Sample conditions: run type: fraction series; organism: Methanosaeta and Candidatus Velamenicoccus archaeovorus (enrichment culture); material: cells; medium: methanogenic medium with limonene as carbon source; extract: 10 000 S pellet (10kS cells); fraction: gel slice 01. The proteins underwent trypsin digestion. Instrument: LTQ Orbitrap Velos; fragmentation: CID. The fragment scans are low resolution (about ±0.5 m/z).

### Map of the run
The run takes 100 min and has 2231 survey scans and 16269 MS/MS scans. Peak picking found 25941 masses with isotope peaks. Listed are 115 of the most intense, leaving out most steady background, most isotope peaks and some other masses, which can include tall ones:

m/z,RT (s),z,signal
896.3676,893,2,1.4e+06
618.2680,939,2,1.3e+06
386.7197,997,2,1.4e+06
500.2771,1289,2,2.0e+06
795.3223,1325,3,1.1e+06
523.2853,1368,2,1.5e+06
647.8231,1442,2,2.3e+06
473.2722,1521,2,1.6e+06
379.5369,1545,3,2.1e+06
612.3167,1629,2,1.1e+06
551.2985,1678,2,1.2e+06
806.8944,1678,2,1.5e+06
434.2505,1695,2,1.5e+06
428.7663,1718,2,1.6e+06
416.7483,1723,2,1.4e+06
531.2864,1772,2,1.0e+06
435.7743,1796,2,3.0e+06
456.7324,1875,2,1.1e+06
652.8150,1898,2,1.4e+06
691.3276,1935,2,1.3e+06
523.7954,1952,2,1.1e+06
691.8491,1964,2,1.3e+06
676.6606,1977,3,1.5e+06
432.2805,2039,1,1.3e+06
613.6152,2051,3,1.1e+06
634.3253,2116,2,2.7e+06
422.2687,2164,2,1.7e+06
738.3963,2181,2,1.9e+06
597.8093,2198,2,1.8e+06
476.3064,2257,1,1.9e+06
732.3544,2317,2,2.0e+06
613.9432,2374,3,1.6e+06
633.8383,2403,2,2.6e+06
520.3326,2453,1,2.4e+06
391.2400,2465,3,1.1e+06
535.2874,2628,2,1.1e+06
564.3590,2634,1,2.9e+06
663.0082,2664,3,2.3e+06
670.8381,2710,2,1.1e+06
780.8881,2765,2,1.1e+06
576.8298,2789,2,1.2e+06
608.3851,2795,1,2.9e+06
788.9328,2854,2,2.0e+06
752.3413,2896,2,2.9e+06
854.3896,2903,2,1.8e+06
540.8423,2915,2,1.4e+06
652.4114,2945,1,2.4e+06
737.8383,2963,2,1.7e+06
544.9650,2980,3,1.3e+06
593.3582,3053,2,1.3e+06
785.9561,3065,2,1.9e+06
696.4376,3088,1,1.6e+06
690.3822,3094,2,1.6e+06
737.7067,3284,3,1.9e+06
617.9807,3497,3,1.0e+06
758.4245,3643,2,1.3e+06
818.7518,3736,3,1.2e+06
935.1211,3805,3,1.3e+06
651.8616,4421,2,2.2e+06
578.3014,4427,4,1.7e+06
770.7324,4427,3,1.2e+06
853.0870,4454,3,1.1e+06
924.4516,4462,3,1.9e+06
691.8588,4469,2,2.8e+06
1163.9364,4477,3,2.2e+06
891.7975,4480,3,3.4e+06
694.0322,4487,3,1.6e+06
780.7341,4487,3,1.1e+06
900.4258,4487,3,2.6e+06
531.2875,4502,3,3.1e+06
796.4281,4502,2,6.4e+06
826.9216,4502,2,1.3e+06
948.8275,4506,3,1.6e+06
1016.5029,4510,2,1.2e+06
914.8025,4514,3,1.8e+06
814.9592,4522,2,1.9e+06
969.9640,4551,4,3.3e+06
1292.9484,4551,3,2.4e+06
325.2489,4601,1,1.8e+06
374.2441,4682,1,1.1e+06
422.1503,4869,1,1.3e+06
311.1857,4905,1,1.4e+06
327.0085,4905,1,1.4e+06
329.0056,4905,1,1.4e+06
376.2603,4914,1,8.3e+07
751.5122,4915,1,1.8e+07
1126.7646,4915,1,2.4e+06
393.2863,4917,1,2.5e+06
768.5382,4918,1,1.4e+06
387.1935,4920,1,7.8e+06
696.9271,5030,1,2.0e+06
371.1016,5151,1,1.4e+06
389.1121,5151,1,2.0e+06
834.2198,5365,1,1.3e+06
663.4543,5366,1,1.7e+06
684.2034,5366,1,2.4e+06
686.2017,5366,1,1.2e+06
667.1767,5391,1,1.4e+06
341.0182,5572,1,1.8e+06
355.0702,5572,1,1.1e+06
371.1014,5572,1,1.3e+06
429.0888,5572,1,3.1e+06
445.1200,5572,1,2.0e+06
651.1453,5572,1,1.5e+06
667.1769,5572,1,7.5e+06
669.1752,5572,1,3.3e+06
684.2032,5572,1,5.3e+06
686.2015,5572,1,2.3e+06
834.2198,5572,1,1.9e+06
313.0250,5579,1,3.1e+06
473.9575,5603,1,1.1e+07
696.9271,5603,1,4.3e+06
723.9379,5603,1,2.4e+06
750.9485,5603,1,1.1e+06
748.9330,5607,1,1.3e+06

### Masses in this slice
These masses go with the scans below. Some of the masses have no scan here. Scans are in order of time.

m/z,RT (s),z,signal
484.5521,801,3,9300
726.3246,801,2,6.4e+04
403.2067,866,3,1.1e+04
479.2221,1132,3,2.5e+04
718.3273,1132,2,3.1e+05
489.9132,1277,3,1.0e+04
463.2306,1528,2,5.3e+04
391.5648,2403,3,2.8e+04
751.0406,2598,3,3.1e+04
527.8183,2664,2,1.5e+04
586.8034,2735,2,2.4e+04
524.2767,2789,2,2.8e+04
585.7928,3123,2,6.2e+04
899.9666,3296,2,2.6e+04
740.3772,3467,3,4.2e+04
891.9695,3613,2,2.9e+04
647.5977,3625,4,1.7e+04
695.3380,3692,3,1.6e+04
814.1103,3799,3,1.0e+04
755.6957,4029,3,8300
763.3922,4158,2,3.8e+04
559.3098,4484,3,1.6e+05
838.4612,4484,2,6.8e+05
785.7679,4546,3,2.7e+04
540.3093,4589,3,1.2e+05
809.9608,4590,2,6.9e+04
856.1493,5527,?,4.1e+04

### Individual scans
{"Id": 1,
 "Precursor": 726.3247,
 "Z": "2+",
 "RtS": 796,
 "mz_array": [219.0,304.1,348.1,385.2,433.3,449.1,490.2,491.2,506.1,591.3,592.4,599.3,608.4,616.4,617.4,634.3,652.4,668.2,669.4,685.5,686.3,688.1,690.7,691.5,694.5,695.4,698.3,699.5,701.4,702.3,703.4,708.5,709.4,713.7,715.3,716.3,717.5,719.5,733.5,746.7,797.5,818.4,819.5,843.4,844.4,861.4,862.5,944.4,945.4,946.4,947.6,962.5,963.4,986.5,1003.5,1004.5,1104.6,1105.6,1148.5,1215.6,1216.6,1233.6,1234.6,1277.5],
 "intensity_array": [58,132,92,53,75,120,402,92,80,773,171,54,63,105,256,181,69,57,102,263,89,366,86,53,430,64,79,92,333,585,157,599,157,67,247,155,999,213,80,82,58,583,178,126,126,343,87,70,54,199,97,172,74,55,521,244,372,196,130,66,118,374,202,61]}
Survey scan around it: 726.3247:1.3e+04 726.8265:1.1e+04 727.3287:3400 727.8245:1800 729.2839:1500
Ranked matches: {"AM(+15.99)ETGQVQTGEER": "near certain"}
Fragment matches: b2 = 219.0, y2 = 304.1, b3 = 348.1, y3 = 433.3, b4 = 449.1, y4 = 490.2, y4 iso1 = 491.2, b5 = 506.1, y5 = 591.3, y5 iso1 = 592.4, y11-18^2 = 608.4, b6-18 = 616.4, y11^2 = 617.4, b6 = 634.3, y6-17 = 702.3, y6-17 iso1 = 703.4, b7-18 = 715.3, p-18^2 = 717.5, y6 = 719.5, b7 = 733.5, y7 = 818.4, y7 iso1 = 819.5, b8-18 = 843.4, b8-17 = 844.4, b8 = 861.4, b8 iso1 = 862.5, b9-18 = 944.4, y8 = 946.4, y8 iso1 = 947.6, b9 = 962.5, b9 iso1 = 963.4, y9-17 = 986.5, y9 = 1003.5, y9 iso1 = 1004.5, y10 = 1104.6, y10 iso1 = 1105.6, b11 = 1148.5, y11-18 = 1215.6, y11-17 = 1216.6, y11 = 1233.6, y11 iso1 = 1234.6, b12 = 1277.5

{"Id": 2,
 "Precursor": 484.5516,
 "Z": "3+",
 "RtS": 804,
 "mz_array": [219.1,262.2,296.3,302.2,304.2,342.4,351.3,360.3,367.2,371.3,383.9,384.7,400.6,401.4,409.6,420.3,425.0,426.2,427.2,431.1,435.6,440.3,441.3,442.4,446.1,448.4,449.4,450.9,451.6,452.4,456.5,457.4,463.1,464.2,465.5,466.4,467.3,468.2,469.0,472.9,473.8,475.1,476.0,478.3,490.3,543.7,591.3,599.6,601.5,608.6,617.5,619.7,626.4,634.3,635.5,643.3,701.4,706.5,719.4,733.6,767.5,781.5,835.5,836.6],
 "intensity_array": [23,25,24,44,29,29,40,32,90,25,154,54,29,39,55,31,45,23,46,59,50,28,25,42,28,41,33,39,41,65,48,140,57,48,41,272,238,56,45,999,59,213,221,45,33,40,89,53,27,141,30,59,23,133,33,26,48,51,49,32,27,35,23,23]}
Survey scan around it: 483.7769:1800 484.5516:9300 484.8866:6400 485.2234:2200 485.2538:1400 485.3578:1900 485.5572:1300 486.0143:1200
The same neutral mass as scan 1, in a different charge state and at about the same time. Shared peaks include that scan's b2, b6, y2, y4, y5 and y6.
Ranked matches: {"AM(+15.99)ETGQVQTGEER": "near certain"}
Fragment matches: b2 = 219.1, y2 = 304.2, b7^2 = 367.2, b9-18^2 = 472.9, y4 = 490.3, y5 = 591.3, y11-18^2 = 608.6, b6 = 634.3, b6 iso1 = 635.5, y6 = 719.4

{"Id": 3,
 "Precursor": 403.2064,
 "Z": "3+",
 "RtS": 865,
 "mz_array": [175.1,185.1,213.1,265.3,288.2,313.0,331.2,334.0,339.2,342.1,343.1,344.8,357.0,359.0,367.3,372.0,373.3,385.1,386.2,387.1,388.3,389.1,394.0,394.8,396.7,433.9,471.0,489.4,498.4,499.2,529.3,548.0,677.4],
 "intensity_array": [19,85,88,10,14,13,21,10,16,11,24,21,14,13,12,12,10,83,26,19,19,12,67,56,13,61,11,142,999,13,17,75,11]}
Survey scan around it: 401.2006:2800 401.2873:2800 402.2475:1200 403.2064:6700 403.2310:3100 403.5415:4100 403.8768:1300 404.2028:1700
Ranked matches: {"LVEAEHPAADR": "near certain"}
Fragment matches: a2 = 185.1, b2 = 213.1, b6-18^2 = 331.2, y3-18 = 343.1, a4 = 385.1, y8^2 = 433.9, y9-18^2 = 489.4, y9^2 = 498.4, y10^2 = 548.0

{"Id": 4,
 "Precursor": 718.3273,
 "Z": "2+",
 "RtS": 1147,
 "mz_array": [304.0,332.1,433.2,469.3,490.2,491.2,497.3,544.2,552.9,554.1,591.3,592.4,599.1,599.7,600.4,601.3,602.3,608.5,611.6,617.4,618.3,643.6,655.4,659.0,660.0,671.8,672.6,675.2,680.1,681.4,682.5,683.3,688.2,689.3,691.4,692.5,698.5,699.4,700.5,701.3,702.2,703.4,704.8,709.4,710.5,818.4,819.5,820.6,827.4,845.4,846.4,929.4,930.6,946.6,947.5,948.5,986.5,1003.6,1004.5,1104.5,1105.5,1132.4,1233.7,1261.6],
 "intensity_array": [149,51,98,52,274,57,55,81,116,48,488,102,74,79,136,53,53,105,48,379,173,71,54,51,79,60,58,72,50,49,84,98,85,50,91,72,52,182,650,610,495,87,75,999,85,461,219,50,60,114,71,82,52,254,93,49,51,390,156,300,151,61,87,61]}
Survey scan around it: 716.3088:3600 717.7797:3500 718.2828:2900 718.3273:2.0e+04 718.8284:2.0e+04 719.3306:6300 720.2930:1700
Compared with scan 1, the neutral mass is about 15.99 Da lighter. Shared peaks include that scan's y5, y7, y9, y10, y11 and y11^2. Moved by the same mass: that scan's b3 to 332.1, b8 to 845.4, b11 to 1132.4, b12 to 1261.6.
Ranked matches: {"AMETGQVQTGEER": "near certain"}
Fragment matches: b3 = 332.1, b4 or y3 = 433.2, b5 or y4 = 490.2, y10^2 = 552.9, y5 = 591.3, y5 iso1 = 592.4, b6-18 = 600.4, y11-18^2 = 608.5, y11^2 = 617.4, b7-18 = 699.4, p-18^2 = 709.4, y7 = 818.4, y7 iso1 = 819.5, b8-18 = 827.4, b8 = 845.4, b8 iso1 = 846.4, b9-17 or y8-17 = 929.4, y8 or b9 = 946.6, y9 = 1003.6, y9 iso1 = 1004.5, y10 = 1104.5, y10 iso1 = 1105.5, b11 = 1132.4, y11 = 1233.7, b12 = 1261.6

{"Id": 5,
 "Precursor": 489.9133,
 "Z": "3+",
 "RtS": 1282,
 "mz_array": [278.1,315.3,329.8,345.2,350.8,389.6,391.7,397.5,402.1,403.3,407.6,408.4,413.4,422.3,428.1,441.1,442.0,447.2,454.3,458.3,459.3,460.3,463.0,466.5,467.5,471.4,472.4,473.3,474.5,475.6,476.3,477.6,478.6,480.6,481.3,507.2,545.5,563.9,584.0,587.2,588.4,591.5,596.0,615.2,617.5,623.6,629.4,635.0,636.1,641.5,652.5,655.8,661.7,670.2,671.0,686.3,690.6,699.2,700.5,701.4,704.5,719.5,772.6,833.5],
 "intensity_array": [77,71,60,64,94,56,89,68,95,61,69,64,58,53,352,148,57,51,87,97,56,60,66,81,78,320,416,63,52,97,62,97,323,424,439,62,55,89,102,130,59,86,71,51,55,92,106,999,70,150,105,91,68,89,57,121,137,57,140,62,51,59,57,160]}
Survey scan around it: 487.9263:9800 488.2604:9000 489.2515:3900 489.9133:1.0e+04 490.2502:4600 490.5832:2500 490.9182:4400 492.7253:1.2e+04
Ranked matches: {"GEDREVFKQTMK": "near certain"}
Fragment matches: y2 = 278.1, y10^3 = 428.1, b4 = 458.3, b8-18^2 = 472.4, b8^2 = 481.3, y4 = 507.2, b9^2 = 545.5, y9^2 = 584.0, b5 = 587.2, b5 iso1 = 588.4, b10^2 = 596.0, y10^2 = 641.5, b11-18^2 = 652.5, b6 = 686.3, b7 = 833.5

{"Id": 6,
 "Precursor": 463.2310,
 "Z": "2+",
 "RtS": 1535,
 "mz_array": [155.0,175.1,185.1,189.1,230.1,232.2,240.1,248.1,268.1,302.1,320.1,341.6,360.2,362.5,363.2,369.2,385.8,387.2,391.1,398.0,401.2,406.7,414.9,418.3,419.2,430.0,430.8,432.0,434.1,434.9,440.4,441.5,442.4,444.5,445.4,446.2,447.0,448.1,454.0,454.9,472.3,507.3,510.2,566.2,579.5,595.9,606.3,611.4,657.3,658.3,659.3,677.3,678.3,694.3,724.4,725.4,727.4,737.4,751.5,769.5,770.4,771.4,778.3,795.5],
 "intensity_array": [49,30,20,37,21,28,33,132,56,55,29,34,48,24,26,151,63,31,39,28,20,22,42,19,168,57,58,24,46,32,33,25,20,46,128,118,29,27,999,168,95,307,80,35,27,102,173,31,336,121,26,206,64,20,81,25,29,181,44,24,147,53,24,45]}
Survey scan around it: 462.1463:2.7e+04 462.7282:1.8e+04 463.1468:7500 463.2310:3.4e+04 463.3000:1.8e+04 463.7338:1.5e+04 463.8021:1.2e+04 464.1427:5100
Ranked matches: {"STMVFQGR": "near certain"}
Fragment matches: y1 = 175.1, b2 = 189.1, y2 = 232.2, b3-18 = 302.1, b3 = 320.1, y3 = 360.2, y6^2 = 369.2, b4-18 = 401.2, b4 = 419.2, p-18^2 = 454.0, y4 = 507.3, b5 = 566.2, y5 = 606.3, b6-17 = 677.3, b6-17 iso1 = 678.3, b6 = 694.3, y6 = 737.4

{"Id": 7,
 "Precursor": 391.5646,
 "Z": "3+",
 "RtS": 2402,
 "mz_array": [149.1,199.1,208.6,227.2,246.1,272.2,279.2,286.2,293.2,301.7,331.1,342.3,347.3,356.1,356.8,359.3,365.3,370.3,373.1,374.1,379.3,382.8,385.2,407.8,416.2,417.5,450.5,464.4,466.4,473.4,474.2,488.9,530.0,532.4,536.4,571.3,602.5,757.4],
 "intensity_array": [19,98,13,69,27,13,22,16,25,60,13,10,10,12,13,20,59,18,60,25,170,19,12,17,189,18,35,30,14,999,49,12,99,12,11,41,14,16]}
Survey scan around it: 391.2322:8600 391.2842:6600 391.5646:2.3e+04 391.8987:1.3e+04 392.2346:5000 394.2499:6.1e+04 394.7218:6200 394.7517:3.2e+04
Ranked matches: {"LKSELWGIAR": "near certain"}
Fragment matches: y2 = 246.1, y5^2 = 301.7, b6^2 = 379.3, y4 = 416.2, b8^2 = 464.4, y9^2 = 530.0, b5 = 571.3, b6 = 757.4

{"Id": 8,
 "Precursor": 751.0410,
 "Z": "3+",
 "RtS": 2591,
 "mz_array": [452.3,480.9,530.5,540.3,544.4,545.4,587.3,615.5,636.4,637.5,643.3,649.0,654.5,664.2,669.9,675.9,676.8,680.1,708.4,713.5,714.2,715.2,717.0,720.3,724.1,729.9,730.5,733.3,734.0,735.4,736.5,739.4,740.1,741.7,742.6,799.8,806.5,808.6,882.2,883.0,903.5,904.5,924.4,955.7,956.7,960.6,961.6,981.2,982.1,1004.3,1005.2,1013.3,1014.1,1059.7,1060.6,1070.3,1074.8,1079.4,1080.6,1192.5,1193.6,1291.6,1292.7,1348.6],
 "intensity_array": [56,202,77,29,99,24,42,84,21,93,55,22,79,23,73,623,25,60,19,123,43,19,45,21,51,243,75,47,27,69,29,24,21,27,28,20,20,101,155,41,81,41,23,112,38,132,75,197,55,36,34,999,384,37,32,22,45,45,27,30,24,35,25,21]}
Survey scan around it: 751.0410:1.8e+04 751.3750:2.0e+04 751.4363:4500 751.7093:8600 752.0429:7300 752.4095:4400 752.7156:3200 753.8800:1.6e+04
Ranked matches: {"LIDM(+15.99)M(+15.99)EQEGLVGPYVGSKPR": "near certain"}
Fragment matches: y9^2 = 480.9, y10^2 = 530.5, y5 = 544.4, y5 iso1 = 545.4, y12^2 = 615.5, b5 = 636.4, b11-18^2 or y17^3 = 637.5, y6 = 643.3, y18^3 = 675.9, y13^2 = 680.1, y19^3 = 713.5, y7 = 806.5, y15^2 = 808.6, y16^2 = 882.2, y8 = 903.5, y8 iso1 = 904.5, y17^2 = 955.7, y9 = 960.6, y9 iso1 = 961.6, y18^2 = 1013.3, y10 = 1059.7, b9 = 1079.4, b9 iso1 = 1080.6, b10 = 1192.5, b10 iso1 = 1193.6, b11 = 1291.6, b11 iso1 = 1292.7, b12 = 1348.6

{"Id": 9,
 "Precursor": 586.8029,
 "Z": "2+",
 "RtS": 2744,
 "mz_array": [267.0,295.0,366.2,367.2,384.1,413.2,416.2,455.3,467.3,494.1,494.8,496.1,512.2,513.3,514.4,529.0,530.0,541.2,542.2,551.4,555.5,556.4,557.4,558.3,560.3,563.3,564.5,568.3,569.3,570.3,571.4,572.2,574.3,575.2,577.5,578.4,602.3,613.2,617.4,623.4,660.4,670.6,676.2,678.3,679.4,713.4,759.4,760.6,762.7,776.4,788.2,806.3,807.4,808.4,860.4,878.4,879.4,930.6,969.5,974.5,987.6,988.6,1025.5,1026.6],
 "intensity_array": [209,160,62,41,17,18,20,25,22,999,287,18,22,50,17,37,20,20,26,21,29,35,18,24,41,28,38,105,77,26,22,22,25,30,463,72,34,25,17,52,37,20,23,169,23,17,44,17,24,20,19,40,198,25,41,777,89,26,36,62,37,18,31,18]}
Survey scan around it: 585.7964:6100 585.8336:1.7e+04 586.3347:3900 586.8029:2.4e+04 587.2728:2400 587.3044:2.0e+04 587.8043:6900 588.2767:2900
Ranked matches: {"FFAETPIYGK": "near certain"}
Fragment matches: a2 = 267.0, b2 = 295.0, b3 = 366.2, y3 = 367.2, a4 = 467.3, y9^2 = 513.3, y5-17 = 560.3, y6-18 = 660.4, y6 = 678.3, y6 iso1 = 679.4, b7 = 806.3, y7 = 807.4, y7 iso1 = 808.4, y8-18 = 860.4, y8 = 878.4, y8 iso1 = 879.4, b8 = 969.5, y9 = 1025.5

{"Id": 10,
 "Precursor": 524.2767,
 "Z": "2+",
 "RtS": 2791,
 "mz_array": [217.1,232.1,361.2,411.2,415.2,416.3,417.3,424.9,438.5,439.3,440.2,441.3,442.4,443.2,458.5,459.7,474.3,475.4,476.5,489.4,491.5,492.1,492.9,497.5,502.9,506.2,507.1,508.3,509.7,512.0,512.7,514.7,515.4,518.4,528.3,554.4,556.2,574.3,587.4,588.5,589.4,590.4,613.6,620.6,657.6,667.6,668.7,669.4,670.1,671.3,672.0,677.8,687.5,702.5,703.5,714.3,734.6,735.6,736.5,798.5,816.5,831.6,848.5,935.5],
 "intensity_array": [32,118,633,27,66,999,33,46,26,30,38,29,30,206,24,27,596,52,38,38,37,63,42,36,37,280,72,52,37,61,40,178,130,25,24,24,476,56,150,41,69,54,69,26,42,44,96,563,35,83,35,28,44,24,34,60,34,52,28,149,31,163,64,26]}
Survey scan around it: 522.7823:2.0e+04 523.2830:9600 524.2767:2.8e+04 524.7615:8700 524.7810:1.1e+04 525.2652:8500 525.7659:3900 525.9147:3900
Ranked matches: {"ESPFLLEGR": "near certain"}
Fragment matches: b2 = 217.1, y2 = 232.1, y3 = 361.2, y7^2 = 416.3, b4-18 = 443.2, y4 = 474.3, y4 iso1 = 475.4, p-18^2 = 515.4, b5-18 = 556.2, b5 = 574.3, y5 = 587.4, y5 iso1 = 588.5, b6-18 = 669.4, b6 = 687.5, b7-18 = 798.5, b7 = 816.5, y7 = 831.6

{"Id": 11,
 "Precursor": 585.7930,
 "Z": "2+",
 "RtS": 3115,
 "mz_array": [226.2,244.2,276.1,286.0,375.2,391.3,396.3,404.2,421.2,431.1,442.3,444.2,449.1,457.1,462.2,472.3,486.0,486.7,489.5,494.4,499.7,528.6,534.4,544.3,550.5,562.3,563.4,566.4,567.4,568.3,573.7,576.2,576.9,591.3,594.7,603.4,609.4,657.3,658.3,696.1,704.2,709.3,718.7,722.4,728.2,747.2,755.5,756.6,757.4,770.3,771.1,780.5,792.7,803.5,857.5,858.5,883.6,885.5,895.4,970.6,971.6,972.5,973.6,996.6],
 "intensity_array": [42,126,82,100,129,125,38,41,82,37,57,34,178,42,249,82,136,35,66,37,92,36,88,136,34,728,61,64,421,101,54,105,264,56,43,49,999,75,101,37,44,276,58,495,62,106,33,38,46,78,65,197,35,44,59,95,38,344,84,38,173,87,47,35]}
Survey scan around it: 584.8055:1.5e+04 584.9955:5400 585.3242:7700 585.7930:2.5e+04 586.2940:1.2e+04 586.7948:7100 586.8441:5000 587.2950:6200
Ranked matches: {"GDIYIFADTR": "near certain"}
Fragment matches: y2 = 276.1, b3 = 286.0, y3 = 391.3, a4 = 421.2, y4-18 = 444.2, b4 = 449.1, y4 = 462.2, y8^2 = 499.7, b5-18 = 544.3, b5 = 562.3, b5 iso1 = 563.4, p-18^2 = 576.9, y5-18 = 591.3, y5 = 609.4, b6 = 709.3, y6 = 722.4, b7 = 780.5, y7 = 885.5, b8 = 895.4, b9 = 996.6

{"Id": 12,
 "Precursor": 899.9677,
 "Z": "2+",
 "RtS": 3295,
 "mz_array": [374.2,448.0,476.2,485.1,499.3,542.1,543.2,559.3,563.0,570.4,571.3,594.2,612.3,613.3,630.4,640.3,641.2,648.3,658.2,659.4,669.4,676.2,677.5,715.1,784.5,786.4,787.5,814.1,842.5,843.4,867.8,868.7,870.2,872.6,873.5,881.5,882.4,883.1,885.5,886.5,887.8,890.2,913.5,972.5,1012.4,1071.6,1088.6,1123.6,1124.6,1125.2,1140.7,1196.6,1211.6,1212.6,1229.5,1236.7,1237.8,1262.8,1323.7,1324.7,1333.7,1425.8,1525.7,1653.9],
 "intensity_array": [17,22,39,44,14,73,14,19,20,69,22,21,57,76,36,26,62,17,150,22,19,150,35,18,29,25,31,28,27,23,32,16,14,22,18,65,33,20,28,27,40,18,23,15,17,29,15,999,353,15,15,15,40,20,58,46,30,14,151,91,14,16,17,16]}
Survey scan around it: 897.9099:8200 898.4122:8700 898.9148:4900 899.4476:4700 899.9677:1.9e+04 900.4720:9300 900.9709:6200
Ranked matches: {"GDM(+15.99)GVSIPIEDVPVVQK": "near certain"}
Fragment matches: b5 = 476.2, y5 = 570.4, y5 iso1 = 571.3, b7-18 = 658.2, b7-18 iso1 = 659.4, y6 = 669.4, b7 = 676.2, y7 = 784.5, y15^2 = 814.1, y8 = 913.5, y10 = 1123.6, y10 iso1 = 1124.6, b12-18 = 1211.6, b12 = 1229.5, y11 = 1236.7, y11 iso1 = 1237.8, y12 = 1323.7, y12 iso1 = 1324.7

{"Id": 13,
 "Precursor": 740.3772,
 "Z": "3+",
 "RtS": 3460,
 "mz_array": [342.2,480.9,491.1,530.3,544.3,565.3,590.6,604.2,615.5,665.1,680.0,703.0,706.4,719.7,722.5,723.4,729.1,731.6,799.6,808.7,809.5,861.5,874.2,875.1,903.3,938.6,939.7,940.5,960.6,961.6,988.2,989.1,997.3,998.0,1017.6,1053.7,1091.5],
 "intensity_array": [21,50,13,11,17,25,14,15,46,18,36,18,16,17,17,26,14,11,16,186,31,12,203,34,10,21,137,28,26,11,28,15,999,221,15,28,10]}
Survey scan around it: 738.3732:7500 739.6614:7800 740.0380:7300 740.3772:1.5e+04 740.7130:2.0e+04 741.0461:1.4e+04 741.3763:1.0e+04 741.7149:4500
Relative to scan 8, this peptide measures about 31.99 Da lighter. Recurring here: that scan's y9, y9^2, y12^2, y13^2 and y15^2. Shifted by that mass, divided by the ion's charge: that scan's y17^2 to 939.7, y18^2 to 997.3.
Ranked matches: {"LIDMMEQEGLVGPYVGSKPR": "near certain"}
Fragment matches: b3 = 342.2, y9^2 = 480.9, y12^2 = 615.5, y13^2 = 680.0, y15^2 = 808.7, y16^2 = 874.2, y17^2 = 939.7, y9 = 960.6, y9 iso1 = 961.6, y18^2 = 997.3, y19^2 = 1053.7

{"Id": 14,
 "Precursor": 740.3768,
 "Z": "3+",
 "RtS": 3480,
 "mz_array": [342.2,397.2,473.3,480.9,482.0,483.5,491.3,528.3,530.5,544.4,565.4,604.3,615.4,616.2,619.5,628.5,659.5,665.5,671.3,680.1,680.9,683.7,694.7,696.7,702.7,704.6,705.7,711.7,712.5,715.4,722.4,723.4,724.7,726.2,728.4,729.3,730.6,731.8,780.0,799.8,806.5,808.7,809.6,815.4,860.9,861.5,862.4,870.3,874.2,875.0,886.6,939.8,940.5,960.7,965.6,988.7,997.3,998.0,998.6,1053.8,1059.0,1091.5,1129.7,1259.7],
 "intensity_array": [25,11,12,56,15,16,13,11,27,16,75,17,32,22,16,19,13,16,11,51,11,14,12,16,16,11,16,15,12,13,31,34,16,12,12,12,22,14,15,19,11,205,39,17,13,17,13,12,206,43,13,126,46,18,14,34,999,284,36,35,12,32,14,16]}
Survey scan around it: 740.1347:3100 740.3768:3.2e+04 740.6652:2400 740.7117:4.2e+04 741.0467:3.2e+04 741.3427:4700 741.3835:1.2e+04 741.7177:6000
The same precursor as scan 13 and at about the same time. Recurring here: that scan's y9^2, y12^2, y13^2, y15^2, y16^2, y17^2, y18^2 and y19^2.
Ranked matches: {"LIDMMEQEGLVGPYVGSKPR": "near certain"}
Fragment matches: b3 = 342.2, y9^2 = 480.9, y10^2 = 530.5, y12^2 = 615.4, y13^2 = 680.1, y15^2 = 808.7, y16^2 = 874.2, y17^2 = 939.8, y18^2 = 997.3, y19^2 = 1053.8

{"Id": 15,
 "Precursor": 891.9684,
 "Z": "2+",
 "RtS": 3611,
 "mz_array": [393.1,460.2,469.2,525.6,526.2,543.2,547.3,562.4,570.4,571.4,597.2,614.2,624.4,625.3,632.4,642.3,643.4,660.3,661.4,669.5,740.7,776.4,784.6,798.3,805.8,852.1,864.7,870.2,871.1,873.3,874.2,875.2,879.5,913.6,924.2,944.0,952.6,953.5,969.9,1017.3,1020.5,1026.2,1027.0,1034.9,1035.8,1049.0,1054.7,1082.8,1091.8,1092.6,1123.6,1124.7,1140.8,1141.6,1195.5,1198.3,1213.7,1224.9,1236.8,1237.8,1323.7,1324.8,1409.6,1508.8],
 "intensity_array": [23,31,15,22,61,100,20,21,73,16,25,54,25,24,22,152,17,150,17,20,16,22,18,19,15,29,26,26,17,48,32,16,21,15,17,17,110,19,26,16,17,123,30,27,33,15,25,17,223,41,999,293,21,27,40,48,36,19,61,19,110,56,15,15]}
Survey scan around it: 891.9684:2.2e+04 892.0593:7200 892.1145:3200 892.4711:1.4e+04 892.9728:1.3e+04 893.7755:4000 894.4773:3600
Relative to scan 12, this peptide measures about 16.00 Da lighter. The peaks in common include scan 12's y5, y6, y10, y11 and y12. Shifted by that mass: that scan's b5 to 460.2, b7 to 660.3, b12 to 1213.7.
Ranked matches: {"GDMGVSIPIEDVPVVQK": "near certain"}
Fragment matches: b5 = 460.2, y10^2 = 562.4, y5 = 570.4, y5 iso1 = 571.4, a7 = 632.4, b7-18 = 642.3, b7-18 iso1 = 643.4, b7 = 660.3, b7 iso1 = 661.4, y6 = 669.5, y10 = 1123.6, y10 iso1 = 1124.7, b12-18 = 1195.5, b12 = 1213.7, y11 = 1236.8, y11 iso1 = 1237.8, y12 = 1323.7, y12 iso1 = 1324.8, b15 = 1508.8

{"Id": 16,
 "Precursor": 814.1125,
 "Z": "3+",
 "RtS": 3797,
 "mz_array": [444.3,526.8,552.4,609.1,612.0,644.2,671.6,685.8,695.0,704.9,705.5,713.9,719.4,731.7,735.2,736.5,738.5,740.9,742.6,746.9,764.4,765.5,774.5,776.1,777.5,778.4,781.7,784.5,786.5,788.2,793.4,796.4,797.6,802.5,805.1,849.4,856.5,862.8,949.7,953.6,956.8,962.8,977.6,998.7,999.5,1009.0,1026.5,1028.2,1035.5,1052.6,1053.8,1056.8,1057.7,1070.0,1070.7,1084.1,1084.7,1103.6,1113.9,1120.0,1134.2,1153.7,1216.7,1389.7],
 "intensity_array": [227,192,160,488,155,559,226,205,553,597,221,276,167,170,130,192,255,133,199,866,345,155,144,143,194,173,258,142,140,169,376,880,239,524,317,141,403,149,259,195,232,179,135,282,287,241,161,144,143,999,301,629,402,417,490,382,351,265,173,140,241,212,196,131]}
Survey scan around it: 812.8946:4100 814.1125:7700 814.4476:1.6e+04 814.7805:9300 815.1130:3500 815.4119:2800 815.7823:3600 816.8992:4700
Ranked matches: {"ALVSM(+15.99)NDTIAAIATPVGQGAVGIVR": "very likely"}
Fragment matches: y4 = 444.3, y11^2 = 526.8, b12^2 = 609.1, b13^2 = 644.2, y7 = 671.6, b14^2 = 695.0, y15^2 = 704.9, y16^2 = 740.9, b16^2 = 793.4, y9 = 856.5, b20^2 = 949.7, y21^2 or y11-17 = 1035.5, y11 = 1052.6, y11 iso1 = 1053.8, b23^2 = 1084.1, b11 = 1103.6, y12 = 1153.7, b12 = 1216.7

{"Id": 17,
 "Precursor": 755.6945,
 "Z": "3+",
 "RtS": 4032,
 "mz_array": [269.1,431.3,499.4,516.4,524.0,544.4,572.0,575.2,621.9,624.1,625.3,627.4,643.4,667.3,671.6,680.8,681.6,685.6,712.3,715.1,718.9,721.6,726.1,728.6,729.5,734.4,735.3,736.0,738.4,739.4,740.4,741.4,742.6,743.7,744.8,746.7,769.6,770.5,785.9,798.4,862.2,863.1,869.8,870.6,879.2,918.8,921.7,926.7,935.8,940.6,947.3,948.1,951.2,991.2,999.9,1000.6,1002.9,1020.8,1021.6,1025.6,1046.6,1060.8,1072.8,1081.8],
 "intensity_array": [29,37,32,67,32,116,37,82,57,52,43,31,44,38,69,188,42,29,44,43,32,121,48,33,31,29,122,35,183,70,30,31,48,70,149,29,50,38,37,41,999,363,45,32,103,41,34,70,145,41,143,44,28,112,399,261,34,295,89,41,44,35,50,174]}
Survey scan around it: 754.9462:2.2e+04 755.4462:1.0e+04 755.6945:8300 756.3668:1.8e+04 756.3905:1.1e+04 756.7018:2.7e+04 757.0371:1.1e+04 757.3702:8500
Ranked matches: no peptide assigned

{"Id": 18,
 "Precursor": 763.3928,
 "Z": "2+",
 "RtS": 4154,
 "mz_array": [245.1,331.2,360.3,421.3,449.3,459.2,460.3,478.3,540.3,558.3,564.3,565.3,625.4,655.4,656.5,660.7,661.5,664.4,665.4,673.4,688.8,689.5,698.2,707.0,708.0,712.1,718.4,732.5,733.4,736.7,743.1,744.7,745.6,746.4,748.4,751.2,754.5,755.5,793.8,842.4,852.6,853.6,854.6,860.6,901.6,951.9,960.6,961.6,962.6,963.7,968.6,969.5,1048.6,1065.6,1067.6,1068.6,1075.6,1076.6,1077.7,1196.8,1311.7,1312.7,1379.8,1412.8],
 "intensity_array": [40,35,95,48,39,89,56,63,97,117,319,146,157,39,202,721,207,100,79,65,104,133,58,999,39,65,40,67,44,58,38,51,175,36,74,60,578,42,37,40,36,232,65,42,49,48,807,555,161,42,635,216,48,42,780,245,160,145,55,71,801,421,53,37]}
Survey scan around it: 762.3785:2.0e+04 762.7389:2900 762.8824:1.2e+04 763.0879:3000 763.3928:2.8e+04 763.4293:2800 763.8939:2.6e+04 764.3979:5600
Ranked matches: {"ITN(+0.98)EVDVEFFALK": "near certain"}
Fragment matches: y3 = 331.2, b4 = 459.2, y4 = 478.3, b5-18 = 540.3, b5 = 558.3, y5 = 625.4, b6-18 = 655.4, y11^2 = 656.5, b6 = 673.4, y12^2 = 707.0, y7 = 853.6, y7 iso1 = 854.6, b8 = 901.6, y8 = 968.6, y8 iso1 = 969.5, b9 = 1048.6, y9 = 1067.6, y9 iso1 = 1068.6, y10 = 1196.8, y11 = 1311.7, y11 iso1 = 1312.7, b12 = 1379.8, y12 = 1412.8

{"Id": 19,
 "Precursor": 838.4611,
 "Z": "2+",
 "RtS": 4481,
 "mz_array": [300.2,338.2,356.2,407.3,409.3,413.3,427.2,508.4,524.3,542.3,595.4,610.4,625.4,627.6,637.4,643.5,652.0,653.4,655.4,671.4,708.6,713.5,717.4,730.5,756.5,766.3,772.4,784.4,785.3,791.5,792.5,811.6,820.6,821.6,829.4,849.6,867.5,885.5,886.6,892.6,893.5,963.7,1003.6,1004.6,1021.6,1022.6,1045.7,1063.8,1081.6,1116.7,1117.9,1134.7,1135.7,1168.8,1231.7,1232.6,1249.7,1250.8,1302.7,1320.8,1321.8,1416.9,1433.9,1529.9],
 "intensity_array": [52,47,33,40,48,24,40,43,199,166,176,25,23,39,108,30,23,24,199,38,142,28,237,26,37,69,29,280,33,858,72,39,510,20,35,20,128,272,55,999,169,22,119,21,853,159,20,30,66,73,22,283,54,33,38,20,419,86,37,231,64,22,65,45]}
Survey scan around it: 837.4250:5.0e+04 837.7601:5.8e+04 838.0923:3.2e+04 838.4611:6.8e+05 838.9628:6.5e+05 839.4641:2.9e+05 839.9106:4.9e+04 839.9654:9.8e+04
Ranked matches: {"EILADLETPVSTFLK": "near certain"}
Fragment matches: b3-18 = 338.2, b3 = 356.2, y3 = 407.3, b4-18 = 409.3, b4 = 427.2, y4 = 508.4, b5-18 = 524.3, b5 = 542.3, y5 = 595.4, y11^2 = 625.4, a6 = 627.6, b6-18 = 637.4, b6 = 655.4, y13-18^2 = 708.6, y13^2 = 717.4, a7 = 756.5, b7 = 784.4, b7 iso1 = 785.3, y7 = 791.5, y7 iso1 = 792.5, p-18^2 = 829.4, b8-18 = 867.5, b8 = 885.5, b8 iso1 = 886.6, y8 = 892.6, y8 iso1 = 893.5, y9-18 = 1003.6, y9 = 1021.6, y9 iso1 = 1022.6, b10 = 1081.6, y10-18 = 1116.7, y10-18 iso1 = 1117.9, y10 = 1134.7, y10 iso1 = 1135.7, b11 = 1168.8, y11-18 = 1231.7, y11-18 iso1 = 1232.6, y11 = 1249.7, y11 iso1 = 1250.8, y12-18 = 1302.7, y12 = 1320.8, y12 iso1 = 1321.8, y13 = 1433.9

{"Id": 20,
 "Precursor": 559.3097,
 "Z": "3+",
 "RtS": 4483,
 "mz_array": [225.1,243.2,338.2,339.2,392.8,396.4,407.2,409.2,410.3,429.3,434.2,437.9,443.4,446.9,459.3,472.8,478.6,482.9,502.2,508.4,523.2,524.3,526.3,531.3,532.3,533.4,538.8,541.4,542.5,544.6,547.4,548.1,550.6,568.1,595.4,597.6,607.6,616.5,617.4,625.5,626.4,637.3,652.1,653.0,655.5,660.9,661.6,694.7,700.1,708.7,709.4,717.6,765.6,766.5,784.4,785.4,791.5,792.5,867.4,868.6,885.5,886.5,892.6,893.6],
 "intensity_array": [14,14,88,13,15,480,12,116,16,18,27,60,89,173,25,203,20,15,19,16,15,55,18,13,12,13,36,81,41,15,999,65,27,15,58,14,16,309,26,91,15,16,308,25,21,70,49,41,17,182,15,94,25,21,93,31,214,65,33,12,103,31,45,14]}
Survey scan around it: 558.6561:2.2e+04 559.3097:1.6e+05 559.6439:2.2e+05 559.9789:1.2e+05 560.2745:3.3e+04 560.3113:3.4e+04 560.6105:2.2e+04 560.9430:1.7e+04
Same neutral mass as scan 19, at another charge and at about the same time. Shared peaks include that scan's b6, b7, b8, y5, y7, y8, y11^2 and y13^2.
Ranked matches: {"EILADLETPVSTFLK": "near certain"}
Fragment matches: b3-18 = 338.2, y7^2 = 396.4, b4-18 = 409.2, b4-18 iso1 = 410.3, b8-18^2 = 434.2, y8-18^2 = 437.9, b8^2 = 443.4, y8^2 = 446.9, b5-18 = 524.3, b10^2 = 541.4, y5 = 595.4, y11-18^2 = 616.5, y11^2 = 625.5, y12-18^2 = 652.1, b6 = 655.5, y12^2 = 660.9, y13-18^2 or b13^2 = 708.7, y13^2 = 717.6, b7 = 784.4, b7 iso1 = 785.4, y7 = 791.5, y7 iso1 = 792.5, b8 = 885.5, b8 iso1 = 886.5, y8 = 892.6, y8 iso1 = 893.6

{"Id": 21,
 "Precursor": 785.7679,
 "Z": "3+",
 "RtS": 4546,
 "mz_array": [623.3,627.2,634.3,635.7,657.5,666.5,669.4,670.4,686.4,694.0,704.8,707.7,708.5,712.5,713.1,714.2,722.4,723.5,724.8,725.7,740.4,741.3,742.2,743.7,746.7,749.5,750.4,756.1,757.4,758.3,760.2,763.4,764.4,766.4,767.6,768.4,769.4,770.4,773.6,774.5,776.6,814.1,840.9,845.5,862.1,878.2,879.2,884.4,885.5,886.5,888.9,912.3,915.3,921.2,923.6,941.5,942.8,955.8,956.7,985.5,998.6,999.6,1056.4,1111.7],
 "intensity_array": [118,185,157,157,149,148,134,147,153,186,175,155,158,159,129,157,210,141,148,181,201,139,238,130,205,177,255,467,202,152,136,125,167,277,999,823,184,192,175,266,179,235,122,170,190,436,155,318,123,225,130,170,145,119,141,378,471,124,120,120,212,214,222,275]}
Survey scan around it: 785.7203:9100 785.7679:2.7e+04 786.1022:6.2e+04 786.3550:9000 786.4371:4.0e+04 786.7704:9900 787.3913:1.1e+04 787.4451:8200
Ranked matches: {"EGVFTVLVATGGIGIGPIAEIADR": "very likely"}
Fragment matches: y16^2 = 756.1, b8 = 845.5, y18^2 = 862.1, y8 = 884.4, y8 iso1 = 885.5, y9 = 941.5, y11 = 1111.7

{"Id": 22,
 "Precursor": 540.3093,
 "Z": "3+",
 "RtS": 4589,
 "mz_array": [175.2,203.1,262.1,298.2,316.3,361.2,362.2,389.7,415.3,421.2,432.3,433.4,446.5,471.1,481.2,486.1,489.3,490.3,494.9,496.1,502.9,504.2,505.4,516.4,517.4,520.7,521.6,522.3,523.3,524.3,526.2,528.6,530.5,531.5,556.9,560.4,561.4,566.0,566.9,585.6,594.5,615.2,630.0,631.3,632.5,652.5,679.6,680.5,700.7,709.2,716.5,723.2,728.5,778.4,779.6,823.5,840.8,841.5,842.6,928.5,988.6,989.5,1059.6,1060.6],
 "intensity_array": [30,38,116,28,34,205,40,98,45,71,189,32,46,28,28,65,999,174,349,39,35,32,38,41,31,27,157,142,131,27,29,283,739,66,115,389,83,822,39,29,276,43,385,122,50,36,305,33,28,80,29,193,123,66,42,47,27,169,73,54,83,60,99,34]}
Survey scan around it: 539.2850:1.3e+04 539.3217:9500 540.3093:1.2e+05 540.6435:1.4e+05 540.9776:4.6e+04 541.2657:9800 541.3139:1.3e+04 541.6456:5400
Ranked matches: {"TTLVEALLFAAGAVSR": "near certain"}
Fragment matches: b2 = 203.1, y2 = 262.1, b3-18 = 298.2, y3 = 361.2, y3 iso1 = 362.2, y8^2 = 389.7, y4 = 432.3, y4 iso1 = 433.4, y9^2 = 446.5, y5 = 489.3, y5 iso1 = 490.3, b9^2 = 494.9, y10^2 = 502.9, b5-18 = 526.2, b10^2 = 530.5, b11-18^2 = 556.9, y6 = 560.4, y6 iso1 = 561.4, b11^2 = 566.0, b12^2 = 594.5, b13^2 = 630.0, y7 = 631.3, y7 iso1 = 632.5, y13^2 = 652.5, b14^2 = 679.6, y14^2 = 709.2, b15^2 = 723.2, b7 = 728.5, y8 = 778.4, y8 iso1 = 779.6, b8-18 = 823.5, b8 = 841.5, b8 iso1 = 842.6, b9 = 988.6, b9 iso1 = 989.5, b10 = 1059.6, b10 iso1 = 1060.6

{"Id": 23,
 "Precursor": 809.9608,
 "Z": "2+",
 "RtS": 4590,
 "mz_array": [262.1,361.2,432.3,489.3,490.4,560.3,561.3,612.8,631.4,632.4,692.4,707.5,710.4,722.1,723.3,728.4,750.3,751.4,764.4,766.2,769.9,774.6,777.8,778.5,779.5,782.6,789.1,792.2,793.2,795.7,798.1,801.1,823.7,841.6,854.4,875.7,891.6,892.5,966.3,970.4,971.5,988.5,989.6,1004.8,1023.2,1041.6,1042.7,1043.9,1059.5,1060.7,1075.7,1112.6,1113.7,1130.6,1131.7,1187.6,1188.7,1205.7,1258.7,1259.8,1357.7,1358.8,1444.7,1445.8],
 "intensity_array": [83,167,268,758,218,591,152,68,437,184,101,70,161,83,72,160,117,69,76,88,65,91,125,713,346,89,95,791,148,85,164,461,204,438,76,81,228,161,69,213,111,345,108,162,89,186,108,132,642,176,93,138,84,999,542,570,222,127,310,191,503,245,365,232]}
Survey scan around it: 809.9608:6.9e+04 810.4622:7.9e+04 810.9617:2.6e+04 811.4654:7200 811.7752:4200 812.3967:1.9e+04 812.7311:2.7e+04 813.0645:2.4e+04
The same neutral mass as scan 22, at another charge and at about the same time. The peaks in common include that scan's b10, y2, y3, y4, y5, y6, y7 and y8.
Ranked matches: {"TTLVEALLFAAGAVSR": "near certain"}
Fragment matches: y2 = 262.1, y3 = 361.2, y4 = 432.3, y5 = 489.3, y5 iso1 = 490.4, y6 = 560.3, y6 iso1 = 561.3, y7 = 631.4, y7 iso1 = 632.4, b7-18 = 710.4, b7 = 728.4, y8 = 778.5, y8 iso1 = 779.5, p-18^2 = 801.1, b8 = 841.6, y9 = 891.6, y9 iso1 = 892.5, b9-18 = 970.4, b9-18 iso1 = 971.5, b9 = 988.5, b9 iso1 = 989.6, y10 = 1004.8, b10-18 = 1041.6, b10-18 iso1 = 1042.7, b10 = 1059.5, b10 iso1 = 1060.7, y11 = 1075.7, b11-18 = 1112.6, b11-18 iso1 = 1113.7, b11 = 1130.6, b11 iso1 = 1131.7, b12 = 1187.6, b12 iso1 = 1188.7, b13 = 1258.7, b13 iso1 = 1259.8, b14 = 1357.7, b14 iso1 = 1358.8, b15 = 1444.7, b15 iso1 = 1445.8

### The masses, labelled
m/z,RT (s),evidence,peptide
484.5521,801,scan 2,AM(+15.99)ETGQVQTGEER
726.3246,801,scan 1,AM(+15.99)ETGQVQTGEER
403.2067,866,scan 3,LVEAEHPAADR
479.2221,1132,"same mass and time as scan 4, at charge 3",AMETGQVQTGEER
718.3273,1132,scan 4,AMETGQVQTGEER
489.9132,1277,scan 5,GEDREVFKQTMK
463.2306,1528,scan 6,STMVFQGR
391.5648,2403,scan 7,LKSELWGIAR
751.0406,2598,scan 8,LIDM(+15.99)M(+15.99)EQEGLVGPYVGSKPR
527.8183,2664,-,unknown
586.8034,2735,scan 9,FFAETPIYGK
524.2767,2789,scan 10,ESPFLLEGR
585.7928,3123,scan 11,GDIYIFADTR
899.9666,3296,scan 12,GDM(+15.99)GVSIPIEDVPVVQK
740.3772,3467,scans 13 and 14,LIDMMEQEGLVGPYVGSKPR
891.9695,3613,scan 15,GDMGVSIPIEDVPVVQK
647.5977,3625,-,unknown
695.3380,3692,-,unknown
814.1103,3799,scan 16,ALVSM(+15.99)NDTIAAIATPVGQGAVGIVR
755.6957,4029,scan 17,unknown
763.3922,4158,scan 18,ITN(+0.98)EVDVEFFALK
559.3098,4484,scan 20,EILADLETPVSTFLK
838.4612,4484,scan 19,EILADLETPVSTFLK
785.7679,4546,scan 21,EGVFTVLVATGGIGIGPIAEIADR
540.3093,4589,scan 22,TTLVEALLFAAGAVSR
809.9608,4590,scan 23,TTLVEALLFAAGAVSR
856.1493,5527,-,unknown